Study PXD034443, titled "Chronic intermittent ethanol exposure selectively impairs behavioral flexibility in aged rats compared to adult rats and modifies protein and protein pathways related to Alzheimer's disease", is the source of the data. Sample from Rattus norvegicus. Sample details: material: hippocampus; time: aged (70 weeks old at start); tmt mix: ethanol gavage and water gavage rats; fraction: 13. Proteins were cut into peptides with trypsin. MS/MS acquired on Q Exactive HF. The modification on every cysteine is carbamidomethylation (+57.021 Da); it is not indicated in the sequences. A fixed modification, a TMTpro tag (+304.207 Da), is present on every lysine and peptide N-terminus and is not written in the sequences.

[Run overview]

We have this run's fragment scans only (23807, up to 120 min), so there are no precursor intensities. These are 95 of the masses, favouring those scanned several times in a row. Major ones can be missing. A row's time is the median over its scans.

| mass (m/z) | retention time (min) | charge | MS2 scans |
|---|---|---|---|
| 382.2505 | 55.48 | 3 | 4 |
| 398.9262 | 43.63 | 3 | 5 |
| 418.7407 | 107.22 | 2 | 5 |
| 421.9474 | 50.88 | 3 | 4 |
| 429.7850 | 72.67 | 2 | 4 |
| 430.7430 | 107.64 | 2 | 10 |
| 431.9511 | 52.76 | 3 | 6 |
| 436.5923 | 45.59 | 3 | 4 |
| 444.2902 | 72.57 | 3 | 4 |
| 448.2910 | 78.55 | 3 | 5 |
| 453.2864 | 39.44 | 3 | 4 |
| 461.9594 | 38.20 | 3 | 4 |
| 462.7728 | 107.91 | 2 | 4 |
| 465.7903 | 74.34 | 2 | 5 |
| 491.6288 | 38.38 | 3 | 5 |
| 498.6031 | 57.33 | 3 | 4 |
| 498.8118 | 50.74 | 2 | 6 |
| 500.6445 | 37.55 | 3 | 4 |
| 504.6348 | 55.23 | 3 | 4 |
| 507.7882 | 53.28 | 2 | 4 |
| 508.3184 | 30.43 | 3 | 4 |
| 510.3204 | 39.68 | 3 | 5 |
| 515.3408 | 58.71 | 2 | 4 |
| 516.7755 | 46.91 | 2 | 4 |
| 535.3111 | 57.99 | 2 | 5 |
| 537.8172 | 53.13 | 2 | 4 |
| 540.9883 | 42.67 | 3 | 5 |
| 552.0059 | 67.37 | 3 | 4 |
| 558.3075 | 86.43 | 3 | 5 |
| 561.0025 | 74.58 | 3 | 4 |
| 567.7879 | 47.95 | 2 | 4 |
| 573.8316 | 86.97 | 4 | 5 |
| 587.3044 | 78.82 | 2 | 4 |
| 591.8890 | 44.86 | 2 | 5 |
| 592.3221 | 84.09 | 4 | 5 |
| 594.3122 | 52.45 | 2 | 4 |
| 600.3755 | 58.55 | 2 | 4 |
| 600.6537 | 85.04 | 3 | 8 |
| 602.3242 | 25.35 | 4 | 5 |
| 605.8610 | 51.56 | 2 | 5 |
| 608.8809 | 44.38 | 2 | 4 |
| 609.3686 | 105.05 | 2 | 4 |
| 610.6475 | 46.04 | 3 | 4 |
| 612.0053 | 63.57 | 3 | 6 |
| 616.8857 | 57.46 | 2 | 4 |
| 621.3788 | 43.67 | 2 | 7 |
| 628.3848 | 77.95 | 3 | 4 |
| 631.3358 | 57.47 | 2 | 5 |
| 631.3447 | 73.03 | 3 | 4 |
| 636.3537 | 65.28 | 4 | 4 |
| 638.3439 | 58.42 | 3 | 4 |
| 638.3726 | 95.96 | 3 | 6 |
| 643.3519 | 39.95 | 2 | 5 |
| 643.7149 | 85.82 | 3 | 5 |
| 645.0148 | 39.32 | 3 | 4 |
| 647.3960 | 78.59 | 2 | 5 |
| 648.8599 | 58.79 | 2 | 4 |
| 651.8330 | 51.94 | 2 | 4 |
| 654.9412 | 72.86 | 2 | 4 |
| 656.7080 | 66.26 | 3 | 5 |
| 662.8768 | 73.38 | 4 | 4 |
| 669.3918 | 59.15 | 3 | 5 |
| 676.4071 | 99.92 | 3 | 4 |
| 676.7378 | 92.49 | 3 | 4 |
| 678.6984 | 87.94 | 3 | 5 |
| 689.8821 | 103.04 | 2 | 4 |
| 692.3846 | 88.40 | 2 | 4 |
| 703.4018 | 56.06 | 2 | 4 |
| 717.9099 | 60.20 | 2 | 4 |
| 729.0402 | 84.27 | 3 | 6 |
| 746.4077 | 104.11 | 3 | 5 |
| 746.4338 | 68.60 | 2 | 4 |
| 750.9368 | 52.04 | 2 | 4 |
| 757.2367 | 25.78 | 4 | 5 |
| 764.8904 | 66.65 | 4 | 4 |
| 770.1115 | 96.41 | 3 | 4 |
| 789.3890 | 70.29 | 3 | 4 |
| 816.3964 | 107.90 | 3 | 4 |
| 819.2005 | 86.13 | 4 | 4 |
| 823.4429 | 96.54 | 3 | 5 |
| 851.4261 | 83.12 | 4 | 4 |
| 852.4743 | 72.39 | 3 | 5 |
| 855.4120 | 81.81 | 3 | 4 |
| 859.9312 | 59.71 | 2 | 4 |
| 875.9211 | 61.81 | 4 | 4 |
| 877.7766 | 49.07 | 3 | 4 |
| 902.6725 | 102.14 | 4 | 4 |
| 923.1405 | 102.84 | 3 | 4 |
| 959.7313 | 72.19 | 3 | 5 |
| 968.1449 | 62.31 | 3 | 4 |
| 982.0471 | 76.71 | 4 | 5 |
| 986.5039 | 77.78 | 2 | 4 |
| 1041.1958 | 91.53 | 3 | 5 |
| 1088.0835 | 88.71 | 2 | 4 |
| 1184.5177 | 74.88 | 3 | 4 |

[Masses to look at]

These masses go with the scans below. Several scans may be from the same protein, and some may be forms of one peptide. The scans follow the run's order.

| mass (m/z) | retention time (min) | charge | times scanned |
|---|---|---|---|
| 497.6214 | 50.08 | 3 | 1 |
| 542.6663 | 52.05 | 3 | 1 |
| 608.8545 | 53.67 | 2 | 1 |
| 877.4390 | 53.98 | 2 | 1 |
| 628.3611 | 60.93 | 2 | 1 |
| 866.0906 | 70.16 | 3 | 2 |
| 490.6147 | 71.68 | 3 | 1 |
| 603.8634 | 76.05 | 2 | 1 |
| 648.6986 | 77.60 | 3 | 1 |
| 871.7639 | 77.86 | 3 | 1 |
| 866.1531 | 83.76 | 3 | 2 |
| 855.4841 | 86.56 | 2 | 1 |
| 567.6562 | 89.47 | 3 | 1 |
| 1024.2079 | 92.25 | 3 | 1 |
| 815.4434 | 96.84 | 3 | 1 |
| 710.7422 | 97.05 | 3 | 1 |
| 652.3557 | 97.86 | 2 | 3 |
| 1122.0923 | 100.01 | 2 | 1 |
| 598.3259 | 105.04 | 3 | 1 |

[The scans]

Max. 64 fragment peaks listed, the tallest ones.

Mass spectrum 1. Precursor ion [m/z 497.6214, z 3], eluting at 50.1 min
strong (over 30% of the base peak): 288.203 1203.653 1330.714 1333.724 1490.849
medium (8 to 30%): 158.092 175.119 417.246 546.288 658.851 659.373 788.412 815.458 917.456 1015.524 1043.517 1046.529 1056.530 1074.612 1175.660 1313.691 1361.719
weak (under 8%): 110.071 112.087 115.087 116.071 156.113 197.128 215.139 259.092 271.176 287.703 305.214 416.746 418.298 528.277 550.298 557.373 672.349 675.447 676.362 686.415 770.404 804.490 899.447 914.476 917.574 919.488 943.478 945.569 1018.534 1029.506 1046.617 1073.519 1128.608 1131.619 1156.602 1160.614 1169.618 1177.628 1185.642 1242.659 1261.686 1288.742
Peptide: LREEIEELR
Assignment confidence: 99%
Protein: General vesicular transport factor p115 (Uso1, P41542)
Ions assigned: 112.087 (imm(R-NH3)) | 158.092 (y1-NH3) | 175.119 (y1) | 271.176 (y2-NH3) | 287.703 (b2 2+) | 288.203 (y2) | 305.214 (intact tag) | 416.746 (b4 2+) | 417.246 (y3) | 418.298 (b1) | 528.277 (y4-H2O) | 546.288 (y4) | 557.373 (b2-NH3) | 659.373 (y5) | 675.447 (a3) | 686.415 (b3-NH3) | 770.404 (y6-H2O) | 788.412 (y6) | 815.458 (b4-NH3) | 899.447 (y7-H2O) | 917.456 (y7) | 917.574 (a5) | 945.569 (b5) | 1046.617 (a6) | 1056.530 (y8-NH3) | 1074.612 (b6) | 1175.660 (a7) | 1185.642 (b7-H2O) | 1203.653 (b7) | 1490.849 (prec)

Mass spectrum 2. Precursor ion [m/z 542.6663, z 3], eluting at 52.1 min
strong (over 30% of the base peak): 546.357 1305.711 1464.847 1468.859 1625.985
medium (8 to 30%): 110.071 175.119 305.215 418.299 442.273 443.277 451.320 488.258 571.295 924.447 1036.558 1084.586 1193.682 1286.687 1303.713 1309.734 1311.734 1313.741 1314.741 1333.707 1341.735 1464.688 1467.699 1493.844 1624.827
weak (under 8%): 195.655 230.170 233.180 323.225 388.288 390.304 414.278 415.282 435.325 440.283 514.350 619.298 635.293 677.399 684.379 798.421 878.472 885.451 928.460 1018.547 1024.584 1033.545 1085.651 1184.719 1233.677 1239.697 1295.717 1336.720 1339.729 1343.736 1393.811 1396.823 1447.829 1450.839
Peptide: no peptide assigned

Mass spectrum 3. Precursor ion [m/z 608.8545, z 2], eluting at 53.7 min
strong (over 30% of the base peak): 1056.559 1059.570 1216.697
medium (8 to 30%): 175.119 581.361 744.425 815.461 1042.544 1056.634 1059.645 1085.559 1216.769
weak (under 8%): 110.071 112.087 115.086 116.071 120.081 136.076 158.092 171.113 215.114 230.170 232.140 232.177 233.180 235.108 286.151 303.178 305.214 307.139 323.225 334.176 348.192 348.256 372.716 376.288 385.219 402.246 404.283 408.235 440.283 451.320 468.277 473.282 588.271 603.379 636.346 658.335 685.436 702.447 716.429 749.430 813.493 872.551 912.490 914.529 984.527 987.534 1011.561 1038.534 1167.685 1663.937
Peptide: YIYAVAGR
Assignment confidence: 99%
Protein: Kelch-like protein 22 (Klhl22, D3ZZC3)
Ions assigned: 112.087 (imm(R-NH3)) | 136.076 (imm(Y)) | 158.092 (y1-NH3) | 175.119 (y1) | 215.114 (y2-NH3) | 232.140 (y2) | 286.151 (y3-NH3) | 303.178 (y3) | 305.214 (intact tag) | 385.219 (y4-NH3) | 402.246 (y4) | 440.283 (a1) | 468.277 (b1) | 473.282 (y5) | 581.361 (b2) | 636.346 (y6) | 716.429 (a3) | 744.425 (b3) | 749.430 (y7) | 815.461 (b4) | 914.529 (b5) | 1216.697 (prec)

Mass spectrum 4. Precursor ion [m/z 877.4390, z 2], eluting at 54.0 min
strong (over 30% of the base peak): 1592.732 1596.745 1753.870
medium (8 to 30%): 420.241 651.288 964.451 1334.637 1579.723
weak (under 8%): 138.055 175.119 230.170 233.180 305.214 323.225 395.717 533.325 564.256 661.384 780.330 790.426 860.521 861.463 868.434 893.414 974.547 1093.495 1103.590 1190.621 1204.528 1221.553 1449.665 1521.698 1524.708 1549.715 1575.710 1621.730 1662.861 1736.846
Peptide: DIQEALESCQTR
Assignment confidence: 99%
Protein: Transmembrane and coiled-coil domain family 3 (Tmcc3, A0ABK0LNJ4)
Ions assigned: 175.119 (y1) | 305.214 (intact tag) | 420.241 (b1) | 533.325 (b2) | 564.256 (y4) | 651.288 (y5) | 661.384 (b3) | 780.330 (y6) | 790.426 (b4) | 861.463 (b5) | 868.434 (prec-H2O 2+) | 893.414 (y7) | 964.451 (y8) | 974.547 (b6) | 1093.495 (y9) | 1103.590 (b7) | 1190.621 (b8) | 1204.528 (y10-NH3) | 1221.553 (y10) | 1334.637 (y11) | 1753.870 (prec)

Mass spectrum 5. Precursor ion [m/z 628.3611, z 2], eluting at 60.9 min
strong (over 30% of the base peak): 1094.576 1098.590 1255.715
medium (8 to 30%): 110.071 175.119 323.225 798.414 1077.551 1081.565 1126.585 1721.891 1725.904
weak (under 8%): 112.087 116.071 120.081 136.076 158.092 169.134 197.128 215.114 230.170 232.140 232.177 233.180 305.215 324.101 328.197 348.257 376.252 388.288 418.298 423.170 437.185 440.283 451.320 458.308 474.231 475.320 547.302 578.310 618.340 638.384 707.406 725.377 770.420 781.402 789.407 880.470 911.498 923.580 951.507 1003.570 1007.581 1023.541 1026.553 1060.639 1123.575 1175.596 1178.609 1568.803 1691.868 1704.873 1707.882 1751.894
Peptide: AVYCIIGR
Assignment confidence: 99%
Protein: Nuclear pore complex protein Nup93 (Nup93, Q66HC5)
Ions assigned: 112.087 (imm(R-NH3)) | 136.076 (imm(Y)) | 158.092 (y1-NH3) | 175.119 (y1) | 215.114 (y2-NH3) | 232.140 (y2) | 305.215 (intact tag) | 328.197 (y3-NH3) | 348.257 (a1) | 376.252 (b1) | 458.308 (y4) | 475.320 (b2) | 618.340 (y5) | 638.384 (b3) | 770.420 (a4) | 781.402 (y6) | 798.414 (b4) | 880.470 (y7) | 911.498 (b5) | 1255.715 (prec)

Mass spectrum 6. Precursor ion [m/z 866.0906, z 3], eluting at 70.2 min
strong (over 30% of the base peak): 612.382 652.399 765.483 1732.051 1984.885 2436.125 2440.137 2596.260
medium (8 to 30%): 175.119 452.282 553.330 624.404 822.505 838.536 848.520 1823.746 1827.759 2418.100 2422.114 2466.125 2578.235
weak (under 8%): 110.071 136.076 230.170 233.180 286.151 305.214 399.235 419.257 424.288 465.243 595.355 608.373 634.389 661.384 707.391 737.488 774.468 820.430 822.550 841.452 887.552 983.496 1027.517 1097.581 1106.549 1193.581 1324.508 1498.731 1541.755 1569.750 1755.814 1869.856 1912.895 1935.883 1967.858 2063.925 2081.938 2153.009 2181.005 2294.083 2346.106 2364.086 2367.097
Peptide: NIELICQENEGENDPVLQR, carrying a sodium ion in place of a proton (+21.982 Da) at an undetermined site
Assignment confidence: 90%
Protein: Microtubule-associated protein RP/EB family member 1 (Mapre1, Q66HR2)
Ions assigned: 175.119 (y1) | 286.151 (y2-NH3) | 305.214 (intact tag) | 399.235 (y3-NH3) | 419.257 (b1) | 595.355 (y5-NH3) | 612.382 (y5) | 661.384 (b3) | 774.468 (b4) | 841.452 (y7) | 887.552 (b5) | 1027.517 (y9) | 1541.755 (a10) | 1569.750 (b10) | 1755.814 (b12) | 1869.856 (b13) | 1935.883 (y16) | 1967.858 (b14-NH3) | 1984.885 (b14) | 2063.925 (b15-H2O) | 2081.938 (b15) | 2153.009 (a16) | 2181.005 (b16) | 2294.083 (b17) | 2596.260 (prec)

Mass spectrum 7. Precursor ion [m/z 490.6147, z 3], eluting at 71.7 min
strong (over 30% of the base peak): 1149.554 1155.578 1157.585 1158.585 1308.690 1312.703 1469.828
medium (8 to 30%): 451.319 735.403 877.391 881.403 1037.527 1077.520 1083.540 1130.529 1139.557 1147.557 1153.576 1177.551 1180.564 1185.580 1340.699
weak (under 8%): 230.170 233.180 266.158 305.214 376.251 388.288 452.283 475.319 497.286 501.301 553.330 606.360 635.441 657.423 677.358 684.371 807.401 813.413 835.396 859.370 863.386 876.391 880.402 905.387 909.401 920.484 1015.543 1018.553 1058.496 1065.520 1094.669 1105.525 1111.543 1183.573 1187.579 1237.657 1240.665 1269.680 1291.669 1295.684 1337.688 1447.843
Peptide: FTMELAK, carrying a sodium ion in place of a proton (+21.982 Da) at an undetermined site
Assignment confidence: 40%
Protein: Glutamate dehydrogenase 1, mitochondrial (Glud1, P10860), if the peptide is right
Ions assigned: 305.214 (intact tag) | 451.319 (y1) | 452.283 (b1) | 553.330 (b2) | 635.441 (y3) | 684.371 (b3) | 807.401 (a4) | 835.396 (b4) | 1018.553 (y6) | 1469.828 (prec)

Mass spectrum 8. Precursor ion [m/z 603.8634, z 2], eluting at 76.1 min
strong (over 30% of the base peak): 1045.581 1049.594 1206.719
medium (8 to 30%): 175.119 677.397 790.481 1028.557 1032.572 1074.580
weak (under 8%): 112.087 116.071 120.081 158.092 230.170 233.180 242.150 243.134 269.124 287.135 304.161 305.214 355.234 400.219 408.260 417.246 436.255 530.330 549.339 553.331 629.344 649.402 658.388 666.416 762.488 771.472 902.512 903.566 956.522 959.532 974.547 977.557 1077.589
Peptide: MLQLLER
Assignment confidence: 99%
Protein: Ethylmalonyl-CoA decarboxylase (Echdc1, Q6AYG5)
Ions assigned: 112.087 (imm(R-NH3)) | 158.092 (y1-NH3) | 175.119 (y1) | 287.135 (y2-NH3) | 304.161 (y2) | 305.214 (intact tag) | 400.219 (y3-NH3) | 408.260 (a1) | 417.246 (y3) | 436.255 (b1) | 530.330 (y4) | 549.339 (b2) | 649.402 (a3) | 658.388 (y5) | 677.397 (b3) | 762.488 (a4) | 771.472 (y6) | 790.481 (b4) | 903.566 (b5) | 1206.719 (prec)

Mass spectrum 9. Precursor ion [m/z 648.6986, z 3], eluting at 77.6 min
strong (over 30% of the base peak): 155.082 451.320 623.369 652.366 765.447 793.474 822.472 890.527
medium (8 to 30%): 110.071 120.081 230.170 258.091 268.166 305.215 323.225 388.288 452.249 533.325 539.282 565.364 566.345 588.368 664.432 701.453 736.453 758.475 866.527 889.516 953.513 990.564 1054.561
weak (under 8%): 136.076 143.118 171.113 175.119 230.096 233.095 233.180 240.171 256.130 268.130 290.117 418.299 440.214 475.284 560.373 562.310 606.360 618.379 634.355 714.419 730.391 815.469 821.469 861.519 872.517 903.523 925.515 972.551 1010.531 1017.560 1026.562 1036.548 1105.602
Peptide: M[Oxidation]SILGMTPGLGDK
Assignment confidence: 99%
Protein: Glutamate dehydrogenase 1, mitochondrial (Glud1, P10860)
Ions assigned: 143.118 (int LG-CO) | 155.082 (int PG) | 171.113 (int LG) | 233.095 (int MT) | 256.130 (int TPG) | 268.166 (int PGL) | 290.117 (int GMT) | 305.215 (intact tag) | 440.214 (int PGLGD) | 451.320 (y1) | 452.249 (b1) | 475.284 (b2-CH4SO) | 539.282 (b2) | 566.345 (y2) | 588.368 (b3-CH4SO) | 623.369 (y3) | 634.355 (b3-H2O) | 652.366 (b3) | 701.453 (b4-CH4SO) | 736.453 (y4) | 758.475 (b5-CH4SO) | 765.447 (b4) | 793.474 (y5) | 822.472 (b5) | 872.517 (y6-H2O) | 889.516 (b6-CH4SO) | 890.527 (y6) | 925.515 (a6) | 953.513 (b6) | 990.564 (b7-CH4SO) | 1026.562 (a7) | 1036.548 (b7-H2O) | 1054.561 (b7)

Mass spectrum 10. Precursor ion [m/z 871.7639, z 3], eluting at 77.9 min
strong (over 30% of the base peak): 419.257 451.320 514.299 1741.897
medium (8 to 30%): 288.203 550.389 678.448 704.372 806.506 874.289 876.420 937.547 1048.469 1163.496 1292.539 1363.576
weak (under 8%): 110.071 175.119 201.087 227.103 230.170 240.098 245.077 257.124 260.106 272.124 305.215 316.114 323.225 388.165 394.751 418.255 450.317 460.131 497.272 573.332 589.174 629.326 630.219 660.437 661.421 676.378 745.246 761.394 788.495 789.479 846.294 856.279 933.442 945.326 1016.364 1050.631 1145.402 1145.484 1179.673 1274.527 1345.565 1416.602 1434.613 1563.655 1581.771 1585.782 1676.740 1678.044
Peptide: NPGMGN[Deamidated]GDDEAAELMQQVK
Assignment confidence: 99%
Protein: Microtubule-associated protein RP/EB family member 1 (Mapre1, Q66HR2)
Ions assigned: 201.087 (int EA) | 245.077 (int DE) | 257.124 (int QQ) | 260.106 (int MQ) | 272.124 (int EAA) | 305.215 (intact tag) | 316.114 (int DEA) | 388.165 (int MQQ) | 419.257 (b1) | 451.320 (y1) | 550.389 (y2) | 573.332 (b3) | 660.437 (y3-H2O) | 661.421 (y3-NH3) | 676.378 (a4) | 678.448 (y3) | 704.372 (b4) | 761.394 (b5) | 788.495 (y4-H2O) | 789.479 (y4-NH3) | 806.506 (y4) | 876.420 (b6) | 933.442 (b7) | 937.547 (y5) | 1048.469 (b8) | 1050.631 (y6) | 1145.484 (b9-H2O) | 1163.496 (b9) | 1179.673 (y7) | 1274.527 (b10-H2O) | 1292.539 (b10) | 1345.565 (b11-H2O) | 1363.576 (b11) | 1416.602 (b12-H2O) | 1434.613 (b12) | 1563.655 (b13) | 1676.740 (b14)

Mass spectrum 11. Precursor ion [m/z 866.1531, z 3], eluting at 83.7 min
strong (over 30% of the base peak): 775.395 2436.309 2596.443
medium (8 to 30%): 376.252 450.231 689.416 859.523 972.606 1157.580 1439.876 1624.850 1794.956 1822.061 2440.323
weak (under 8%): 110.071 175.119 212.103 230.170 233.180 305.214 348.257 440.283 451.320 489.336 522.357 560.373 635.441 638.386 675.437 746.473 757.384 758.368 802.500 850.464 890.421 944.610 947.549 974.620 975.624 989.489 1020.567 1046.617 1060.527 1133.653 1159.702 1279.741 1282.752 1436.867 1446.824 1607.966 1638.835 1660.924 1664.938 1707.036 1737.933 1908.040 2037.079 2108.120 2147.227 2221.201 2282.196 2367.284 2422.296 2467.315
Peptide: no confident match

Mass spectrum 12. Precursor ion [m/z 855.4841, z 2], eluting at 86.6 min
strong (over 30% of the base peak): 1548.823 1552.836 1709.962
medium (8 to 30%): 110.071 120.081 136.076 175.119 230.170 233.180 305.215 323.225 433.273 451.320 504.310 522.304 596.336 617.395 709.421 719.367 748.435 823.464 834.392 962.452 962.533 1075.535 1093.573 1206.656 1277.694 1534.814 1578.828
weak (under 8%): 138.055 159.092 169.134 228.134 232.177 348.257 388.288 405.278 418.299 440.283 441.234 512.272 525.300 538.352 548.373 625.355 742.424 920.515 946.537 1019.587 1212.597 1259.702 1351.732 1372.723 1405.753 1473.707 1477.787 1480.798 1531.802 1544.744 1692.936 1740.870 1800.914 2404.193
Peptide: QALMPTLEALYR
Assignment confidence: 99%
Protein: Histone lysine acetyltransferase CREBBP (Crebbp, Q6JHU9)
Ions assigned: 136.076 (imm(Y)) | 175.119 (y1) | 305.215 (intact tag) | 405.278 (a1) | 433.273 (b1) | 441.234 (int PTLE) | 504.310 (b2) | 512.272 (int PTLEA) | 522.304 (y4) | 617.395 (b3) | 625.355 (int PTLEAL) | 748.435 (b4) | 946.537 (b6) | 962.533 (y8) | 1093.573 (y9) | 1206.656 (y10) | 1259.702 (b9) | 1277.694 (y11) | 1709.962 (prec)

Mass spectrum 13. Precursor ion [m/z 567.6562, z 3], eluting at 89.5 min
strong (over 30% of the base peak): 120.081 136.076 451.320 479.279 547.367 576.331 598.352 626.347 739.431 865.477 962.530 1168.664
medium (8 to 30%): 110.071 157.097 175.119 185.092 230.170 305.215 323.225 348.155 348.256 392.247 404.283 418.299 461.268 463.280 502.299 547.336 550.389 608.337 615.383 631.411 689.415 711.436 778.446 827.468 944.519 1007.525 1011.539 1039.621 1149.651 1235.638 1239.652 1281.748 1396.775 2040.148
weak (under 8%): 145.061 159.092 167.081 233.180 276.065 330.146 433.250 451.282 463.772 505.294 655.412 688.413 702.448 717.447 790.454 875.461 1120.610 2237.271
Peptide: SSFLPSYIIDVR
Assignment confidence: 99%
Protein: Cleavage and polyadenylation specific factor 1 (Cpsf1, A0A0G2JYV2)
Ions assigned: 120.081 (imm(F)) | 136.076 (imm(Y)) | 157.097 (int PS-CO) | 167.081 (int PS-H2O) | 175.119 (y1) | 185.092 (int PS) | 305.215 (intact tag) | 330.146 (int PSY-H2O) | 348.155 (int PSY) | 392.247 (b1) | 451.282 (a2) | 461.268 (b2-H2O) | 479.279 (b2) | 502.299 (y4) | 598.352 (a3) | 608.337 (b3-H2O) | 615.383 (y5) | 626.347 (b3) | 711.436 (a4) | 739.431 (b4) | 778.446 (y6) | 865.477 (y7) | 944.519 (y8-H2O) | 962.530 (y8)

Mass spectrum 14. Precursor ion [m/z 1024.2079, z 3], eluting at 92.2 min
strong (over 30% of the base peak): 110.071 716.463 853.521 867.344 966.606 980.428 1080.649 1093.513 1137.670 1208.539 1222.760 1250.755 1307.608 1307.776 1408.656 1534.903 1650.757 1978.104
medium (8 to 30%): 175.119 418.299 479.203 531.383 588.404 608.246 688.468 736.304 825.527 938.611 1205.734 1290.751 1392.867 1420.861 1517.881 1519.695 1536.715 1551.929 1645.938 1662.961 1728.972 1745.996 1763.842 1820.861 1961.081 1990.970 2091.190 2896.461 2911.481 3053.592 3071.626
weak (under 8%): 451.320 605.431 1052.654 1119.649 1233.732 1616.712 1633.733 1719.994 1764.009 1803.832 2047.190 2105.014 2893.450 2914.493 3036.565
Peptide: LIGQHLNGLGLNQTVDLLMQESGCR
Assignment confidence: 99%
Protein: WD repeat-containing protein 26 (Wdr26, A0A8L2Q1C0)
Ions assigned: 110.071 (imm(H)) | 175.119 (y1) | 418.299 (b1) | 479.203 (y4) | 531.383 (b2) | 588.404 (b3) | 608.246 (y5) | 688.468 (a4) | 716.463 (b4) | 736.304 (y6) | 825.527 (a5) | 853.521 (b5) | 867.344 (y7) | 938.611 (a6) | 966.606 (b6) | 980.428 (y8) | 1052.654 (a7) | 1080.649 (b7) | 1093.513 (y9) | 1137.670 (b8) | 1208.539 (y10) | 1222.760 (a9) | 1233.732 (b9-NH3) | 1250.755 (b9) | 1290.751 (b10-NH3) | 1307.608 (y11) | 1307.776 (b10) | 1392.867 (a11) | 1408.656 (y12) | 1420.861 (b11) | 1517.881 (b12-NH3) | 1519.695 (y13-NH3) | 1534.903 (b12) | 1536.715 (y13) | 1633.733 (y14-NH3) | 1645.938 (b13-NH3) | 1650.757 (y14) | 1662.961 (b13) | 1745.996 (b14-H2O) | 1763.842 (y15) | 1764.009 (b14) | 1803.832 (y16-NH3) | 1820.861 (y16) | 1961.081 (b16-NH3) | 1978.104 (b16) | 1990.970 (y18) | 2091.190 (b17) | 2105.014 (y19)

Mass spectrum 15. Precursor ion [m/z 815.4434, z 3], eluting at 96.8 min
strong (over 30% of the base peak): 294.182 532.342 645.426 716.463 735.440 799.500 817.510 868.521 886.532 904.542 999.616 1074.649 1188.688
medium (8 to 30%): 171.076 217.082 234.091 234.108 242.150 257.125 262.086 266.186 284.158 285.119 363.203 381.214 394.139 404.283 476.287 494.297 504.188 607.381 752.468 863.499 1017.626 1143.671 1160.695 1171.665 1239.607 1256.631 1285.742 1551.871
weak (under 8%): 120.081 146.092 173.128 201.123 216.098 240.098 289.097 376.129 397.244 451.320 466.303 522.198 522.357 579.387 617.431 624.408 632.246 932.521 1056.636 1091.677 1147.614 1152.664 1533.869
Peptide: VQLATSIGNPPVSLLQQCTN
Assignment confidence: 99%
Protein: General vesicular transport factor p115 (Uso1, P41542)
Ions assigned: 173.128 (int SI-CO) | 201.123 (int SI) | 216.098 (y2-H2O) | 217.082 (y2-NH3) | 234.091 (int CT-CO) | 234.108 (y2) | 242.150 (int QL) | 257.125 (int QQ) | 262.086 (int CT) | 289.097 (int QC) | 294.182 (int PPV) | 376.129 (y3-H2O) | 381.214 (int PPVS) | 394.139 (y3) | 397.244 (int PVSL) | 404.283 (b1) | 494.297 (int PPVSL) | 504.188 (y4-H2O) | 522.198 (y4) | 532.342 (b2) | 607.381 (int PPVSLL) | 617.431 (a3) | 632.246 (y5-H2O) | 645.426 (b3) | 716.463 (b4) | 799.500 (b5-H2O) | 817.510 (b5) | 886.532 (b6-H2O) | 904.542 (b6) | 999.616 (b7-H2O) | 1017.626 (b7) | 1056.636 (b8-H2O) | 1074.649 (b8) | 1160.695 (a9) | 1171.665 (b9-NH3) | 1188.688 (b9) | 1239.607 (y11-NH3) | 1256.631 (y11) | 1285.742 (b10) | 1551.871 (b13-NH3)

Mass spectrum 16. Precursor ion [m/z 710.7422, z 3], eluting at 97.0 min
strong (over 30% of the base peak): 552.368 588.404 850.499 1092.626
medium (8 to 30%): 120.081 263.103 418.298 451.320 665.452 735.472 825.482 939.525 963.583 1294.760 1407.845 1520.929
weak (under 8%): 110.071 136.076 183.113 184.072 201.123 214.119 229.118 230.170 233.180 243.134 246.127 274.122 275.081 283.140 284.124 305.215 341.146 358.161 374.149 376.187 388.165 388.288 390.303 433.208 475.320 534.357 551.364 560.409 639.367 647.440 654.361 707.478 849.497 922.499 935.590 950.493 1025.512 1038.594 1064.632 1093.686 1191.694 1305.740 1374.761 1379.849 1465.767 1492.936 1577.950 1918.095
Peptide: IGLFDLEVNCLTK
Assignment confidence: 99%
Protein: Phospholipid-transporting ATPase (Atp9a, A0A8I6GI47)
Ions assigned: 120.081 (imm(F)) | 201.123 (int DL-CO) | 214.119 (int VN) | 229.118 (int DL) | 243.134 (int LE) | 246.127 (int CL-CO) | 263.103 (int FD) | 274.122 (int CL) | 275.081 (int NC) | 305.215 (intact tag) | 358.161 (int DLE) | 374.149 (int VNC) | 376.187 (int LFD) | 388.165 (int NCL) | 390.303 (a1) | 418.298 (b1) | 433.208 (int GLFD) | 451.320 (y1) | 475.320 (b2) | 534.357 (y2-H2O) | 552.368 (y2) | 560.409 (a3) | 588.404 (b3) | 647.440 (y3-H2O) | 665.452 (y3) | 707.478 (a4) | 735.472 (b4) | 825.482 (y4) | 850.499 (b5) | 922.499 (y5-NH3) | 935.590 (a6) | 939.525 (y5) | 963.583 (b6) | 1038.594 (y6) | 1064.632 (a7) | 1092.626 (b7) | 1191.694 (b8) | 1305.740 (b9) | 1465.767 (b10)

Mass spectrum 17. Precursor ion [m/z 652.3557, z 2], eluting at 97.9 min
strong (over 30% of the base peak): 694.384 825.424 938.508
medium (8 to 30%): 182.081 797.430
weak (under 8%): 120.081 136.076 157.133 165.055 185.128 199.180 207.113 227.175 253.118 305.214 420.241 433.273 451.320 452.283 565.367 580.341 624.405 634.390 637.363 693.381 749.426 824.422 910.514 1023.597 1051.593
Peptide: QFGGMLLAY
Assignment confidence: 99%
Protein: Calcium uptake protein 1, mitochondrial (Micu1, Q6P6Q9)
Ions assigned: 120.081 (imm(F)) | 136.076 (imm(Y)) | 157.133 (int LA-CO) | 182.081 (y1) | 185.128 (int LA) | 199.180 (int LL-CO) | 227.175 (int LL) | 253.118 (y2) | 305.214 (intact tag) | 433.273 (b1) | 580.341 (b2) | 637.363 (b3) | 694.384 (b4) | 797.430 (a5) | 825.424 (b5) | 910.514 (a6) | 938.508 (b6) | 1023.597 (a7) | 1051.593 (b7)

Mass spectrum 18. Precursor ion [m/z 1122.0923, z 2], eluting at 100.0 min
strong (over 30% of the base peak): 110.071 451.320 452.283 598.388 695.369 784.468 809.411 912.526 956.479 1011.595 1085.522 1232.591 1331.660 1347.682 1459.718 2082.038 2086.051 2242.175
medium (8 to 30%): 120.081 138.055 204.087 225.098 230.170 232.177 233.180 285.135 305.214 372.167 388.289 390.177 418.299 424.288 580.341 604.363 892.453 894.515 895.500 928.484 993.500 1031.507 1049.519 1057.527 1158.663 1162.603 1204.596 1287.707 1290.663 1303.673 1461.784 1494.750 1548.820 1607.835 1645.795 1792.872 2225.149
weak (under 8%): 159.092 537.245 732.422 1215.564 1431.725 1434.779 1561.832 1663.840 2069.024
Peptide: FQDNFEFVQWFK
Assignment confidence: 99%
Protein: Microtubule-associated protein RP/EB family member 1 (Mapre1, Q66HR2)
Ions assigned: 120.081 (imm(F)) | 159.092 (imm(W)) | 305.214 (intact tag) | 424.288 (a1) | 451.320 (y1) | 452.283 (b1) | 580.341 (b2) | 598.388 (y2) | 695.369 (b3) | 784.468 (y3) | 809.411 (b4) | 894.515 (y4-H2O) | 895.500 (y4-NH3) | 912.526 (y4) | 928.484 (a5) | 956.479 (b5) | 1011.595 (y5) | 1057.527 (a6) | 1085.522 (b6) | 1158.663 (y6) | 1204.596 (a7) | 1215.564 (b7-NH3) | 1232.591 (b7) | 1287.707 (y7) | 1331.660 (b8) | 1431.725 (a9) | 1434.779 (y8) | 1459.718 (b9) | 1548.820 (y9) | 1645.795 (b10) | 1663.840 (y10) | 1792.872 (b11)

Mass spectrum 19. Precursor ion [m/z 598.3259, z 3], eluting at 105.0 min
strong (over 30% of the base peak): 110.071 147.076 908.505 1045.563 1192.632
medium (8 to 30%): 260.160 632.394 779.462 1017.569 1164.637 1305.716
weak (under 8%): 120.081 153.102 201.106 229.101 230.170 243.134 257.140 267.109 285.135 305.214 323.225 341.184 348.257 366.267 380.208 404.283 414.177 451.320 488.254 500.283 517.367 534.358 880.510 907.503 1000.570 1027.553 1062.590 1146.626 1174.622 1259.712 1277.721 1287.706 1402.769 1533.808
Peptide: VLDFEHFLPMLQ
Assignment confidence: 99%
Protein: Myosin light polypeptide 6 (Myl6, Q64119)
Ions assigned: 110.071 (imm(H)) | 120.081 (imm(F)) | 147.076 (y1) | 201.106 (int PM-CO) | 229.101 (int PM) | 243.134 (y2-NH3) | 257.140 (int HF-CO) | 260.160 (y2) | 267.109 (int EH) | 285.135 (int HF) | 305.214 (intact tag) | 404.283 (b1) | 414.177 (int FEH) | 488.254 (y4) | 517.367 (b2) | 632.394 (b3) | 779.462 (b4) | 880.510 (a5) | 908.505 (b5) | 1017.569 (a6) | 1027.553 (b6-H2O) | 1045.563 (b6) | 1164.637 (a7) | 1174.622 (b7-H2O) | 1192.632 (b7) | 1277.721 (a8) | 1287.706 (b8-H2O) | 1305.716 (b8) | 1402.769 (b9) | 1533.808 (b10)

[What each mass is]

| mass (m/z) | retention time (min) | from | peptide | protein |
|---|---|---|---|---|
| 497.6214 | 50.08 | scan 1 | LREEIEELR | Uso1 |
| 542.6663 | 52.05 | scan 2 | no label | - |
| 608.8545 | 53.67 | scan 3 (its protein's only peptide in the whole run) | YIYAVAGR | Klhl22 (rests on one peptide) |
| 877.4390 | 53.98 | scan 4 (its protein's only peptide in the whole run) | DIQEALESCQTR | Tmcc3 (rests on one peptide) |
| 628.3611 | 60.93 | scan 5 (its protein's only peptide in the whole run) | AVYCIIGR | Nup93 (rests on one peptide) |
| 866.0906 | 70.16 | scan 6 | NIELICQENEGENDPVLQR plus a sodium ion in place of a proton (+21.982 Da), site not determined | Mapre1 |
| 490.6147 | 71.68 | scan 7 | FTMELAK with a sodium ion in place of a proton (+21.982 Da); the site is not settled (only a guess) | Glud1, if the peptide is right |
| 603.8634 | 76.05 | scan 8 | MLQLLER | Echdc1 |
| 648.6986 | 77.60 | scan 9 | M[Oxidation]SILGMTPGLGDK | Glud1 |
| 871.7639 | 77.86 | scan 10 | NPGMGN[Deamidated]GDDEAAELMQQVK | Mapre1 |
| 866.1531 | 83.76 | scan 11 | no label | - |
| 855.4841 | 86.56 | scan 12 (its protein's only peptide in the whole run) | QALMPTLEALYR | Crebbp (rests on one peptide) |
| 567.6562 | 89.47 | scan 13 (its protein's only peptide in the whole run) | SSFLPSYIIDVR | Cpsf1 (rests on one peptide) |
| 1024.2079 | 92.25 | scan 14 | LIGQHLNGLGLNQTVDLLMQESGCR | Wdr26 |
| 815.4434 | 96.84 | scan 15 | VQLATSIGNPPVSLLQQCTN | Uso1 |
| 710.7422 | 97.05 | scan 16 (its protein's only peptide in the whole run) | IGLFDLEVNCLTK | Atp9a (rests on one peptide) |
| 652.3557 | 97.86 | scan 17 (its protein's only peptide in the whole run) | QFGGMLLAY | Micu1 (rests on one peptide) |
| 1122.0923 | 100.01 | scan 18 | FQDNFEFVQWFK | Mapre1 |
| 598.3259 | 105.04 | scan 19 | VLDFEHFLPMLQ | Myl6 |

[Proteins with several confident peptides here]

- Scans 1 and 15: 2 peptides of General vesicular transport factor p115 (Uso1, P41542). These scans cover residues 461-480 and 735-743 of its 959 residues.
- Scans 6, 10 and 18: 3 peptides of Microtubule-associated protein RP/EB family member 1 (Mapre1, Q66HR2). These scans cover residues 101-112, 183-201 and 223-241 of its 268 residues.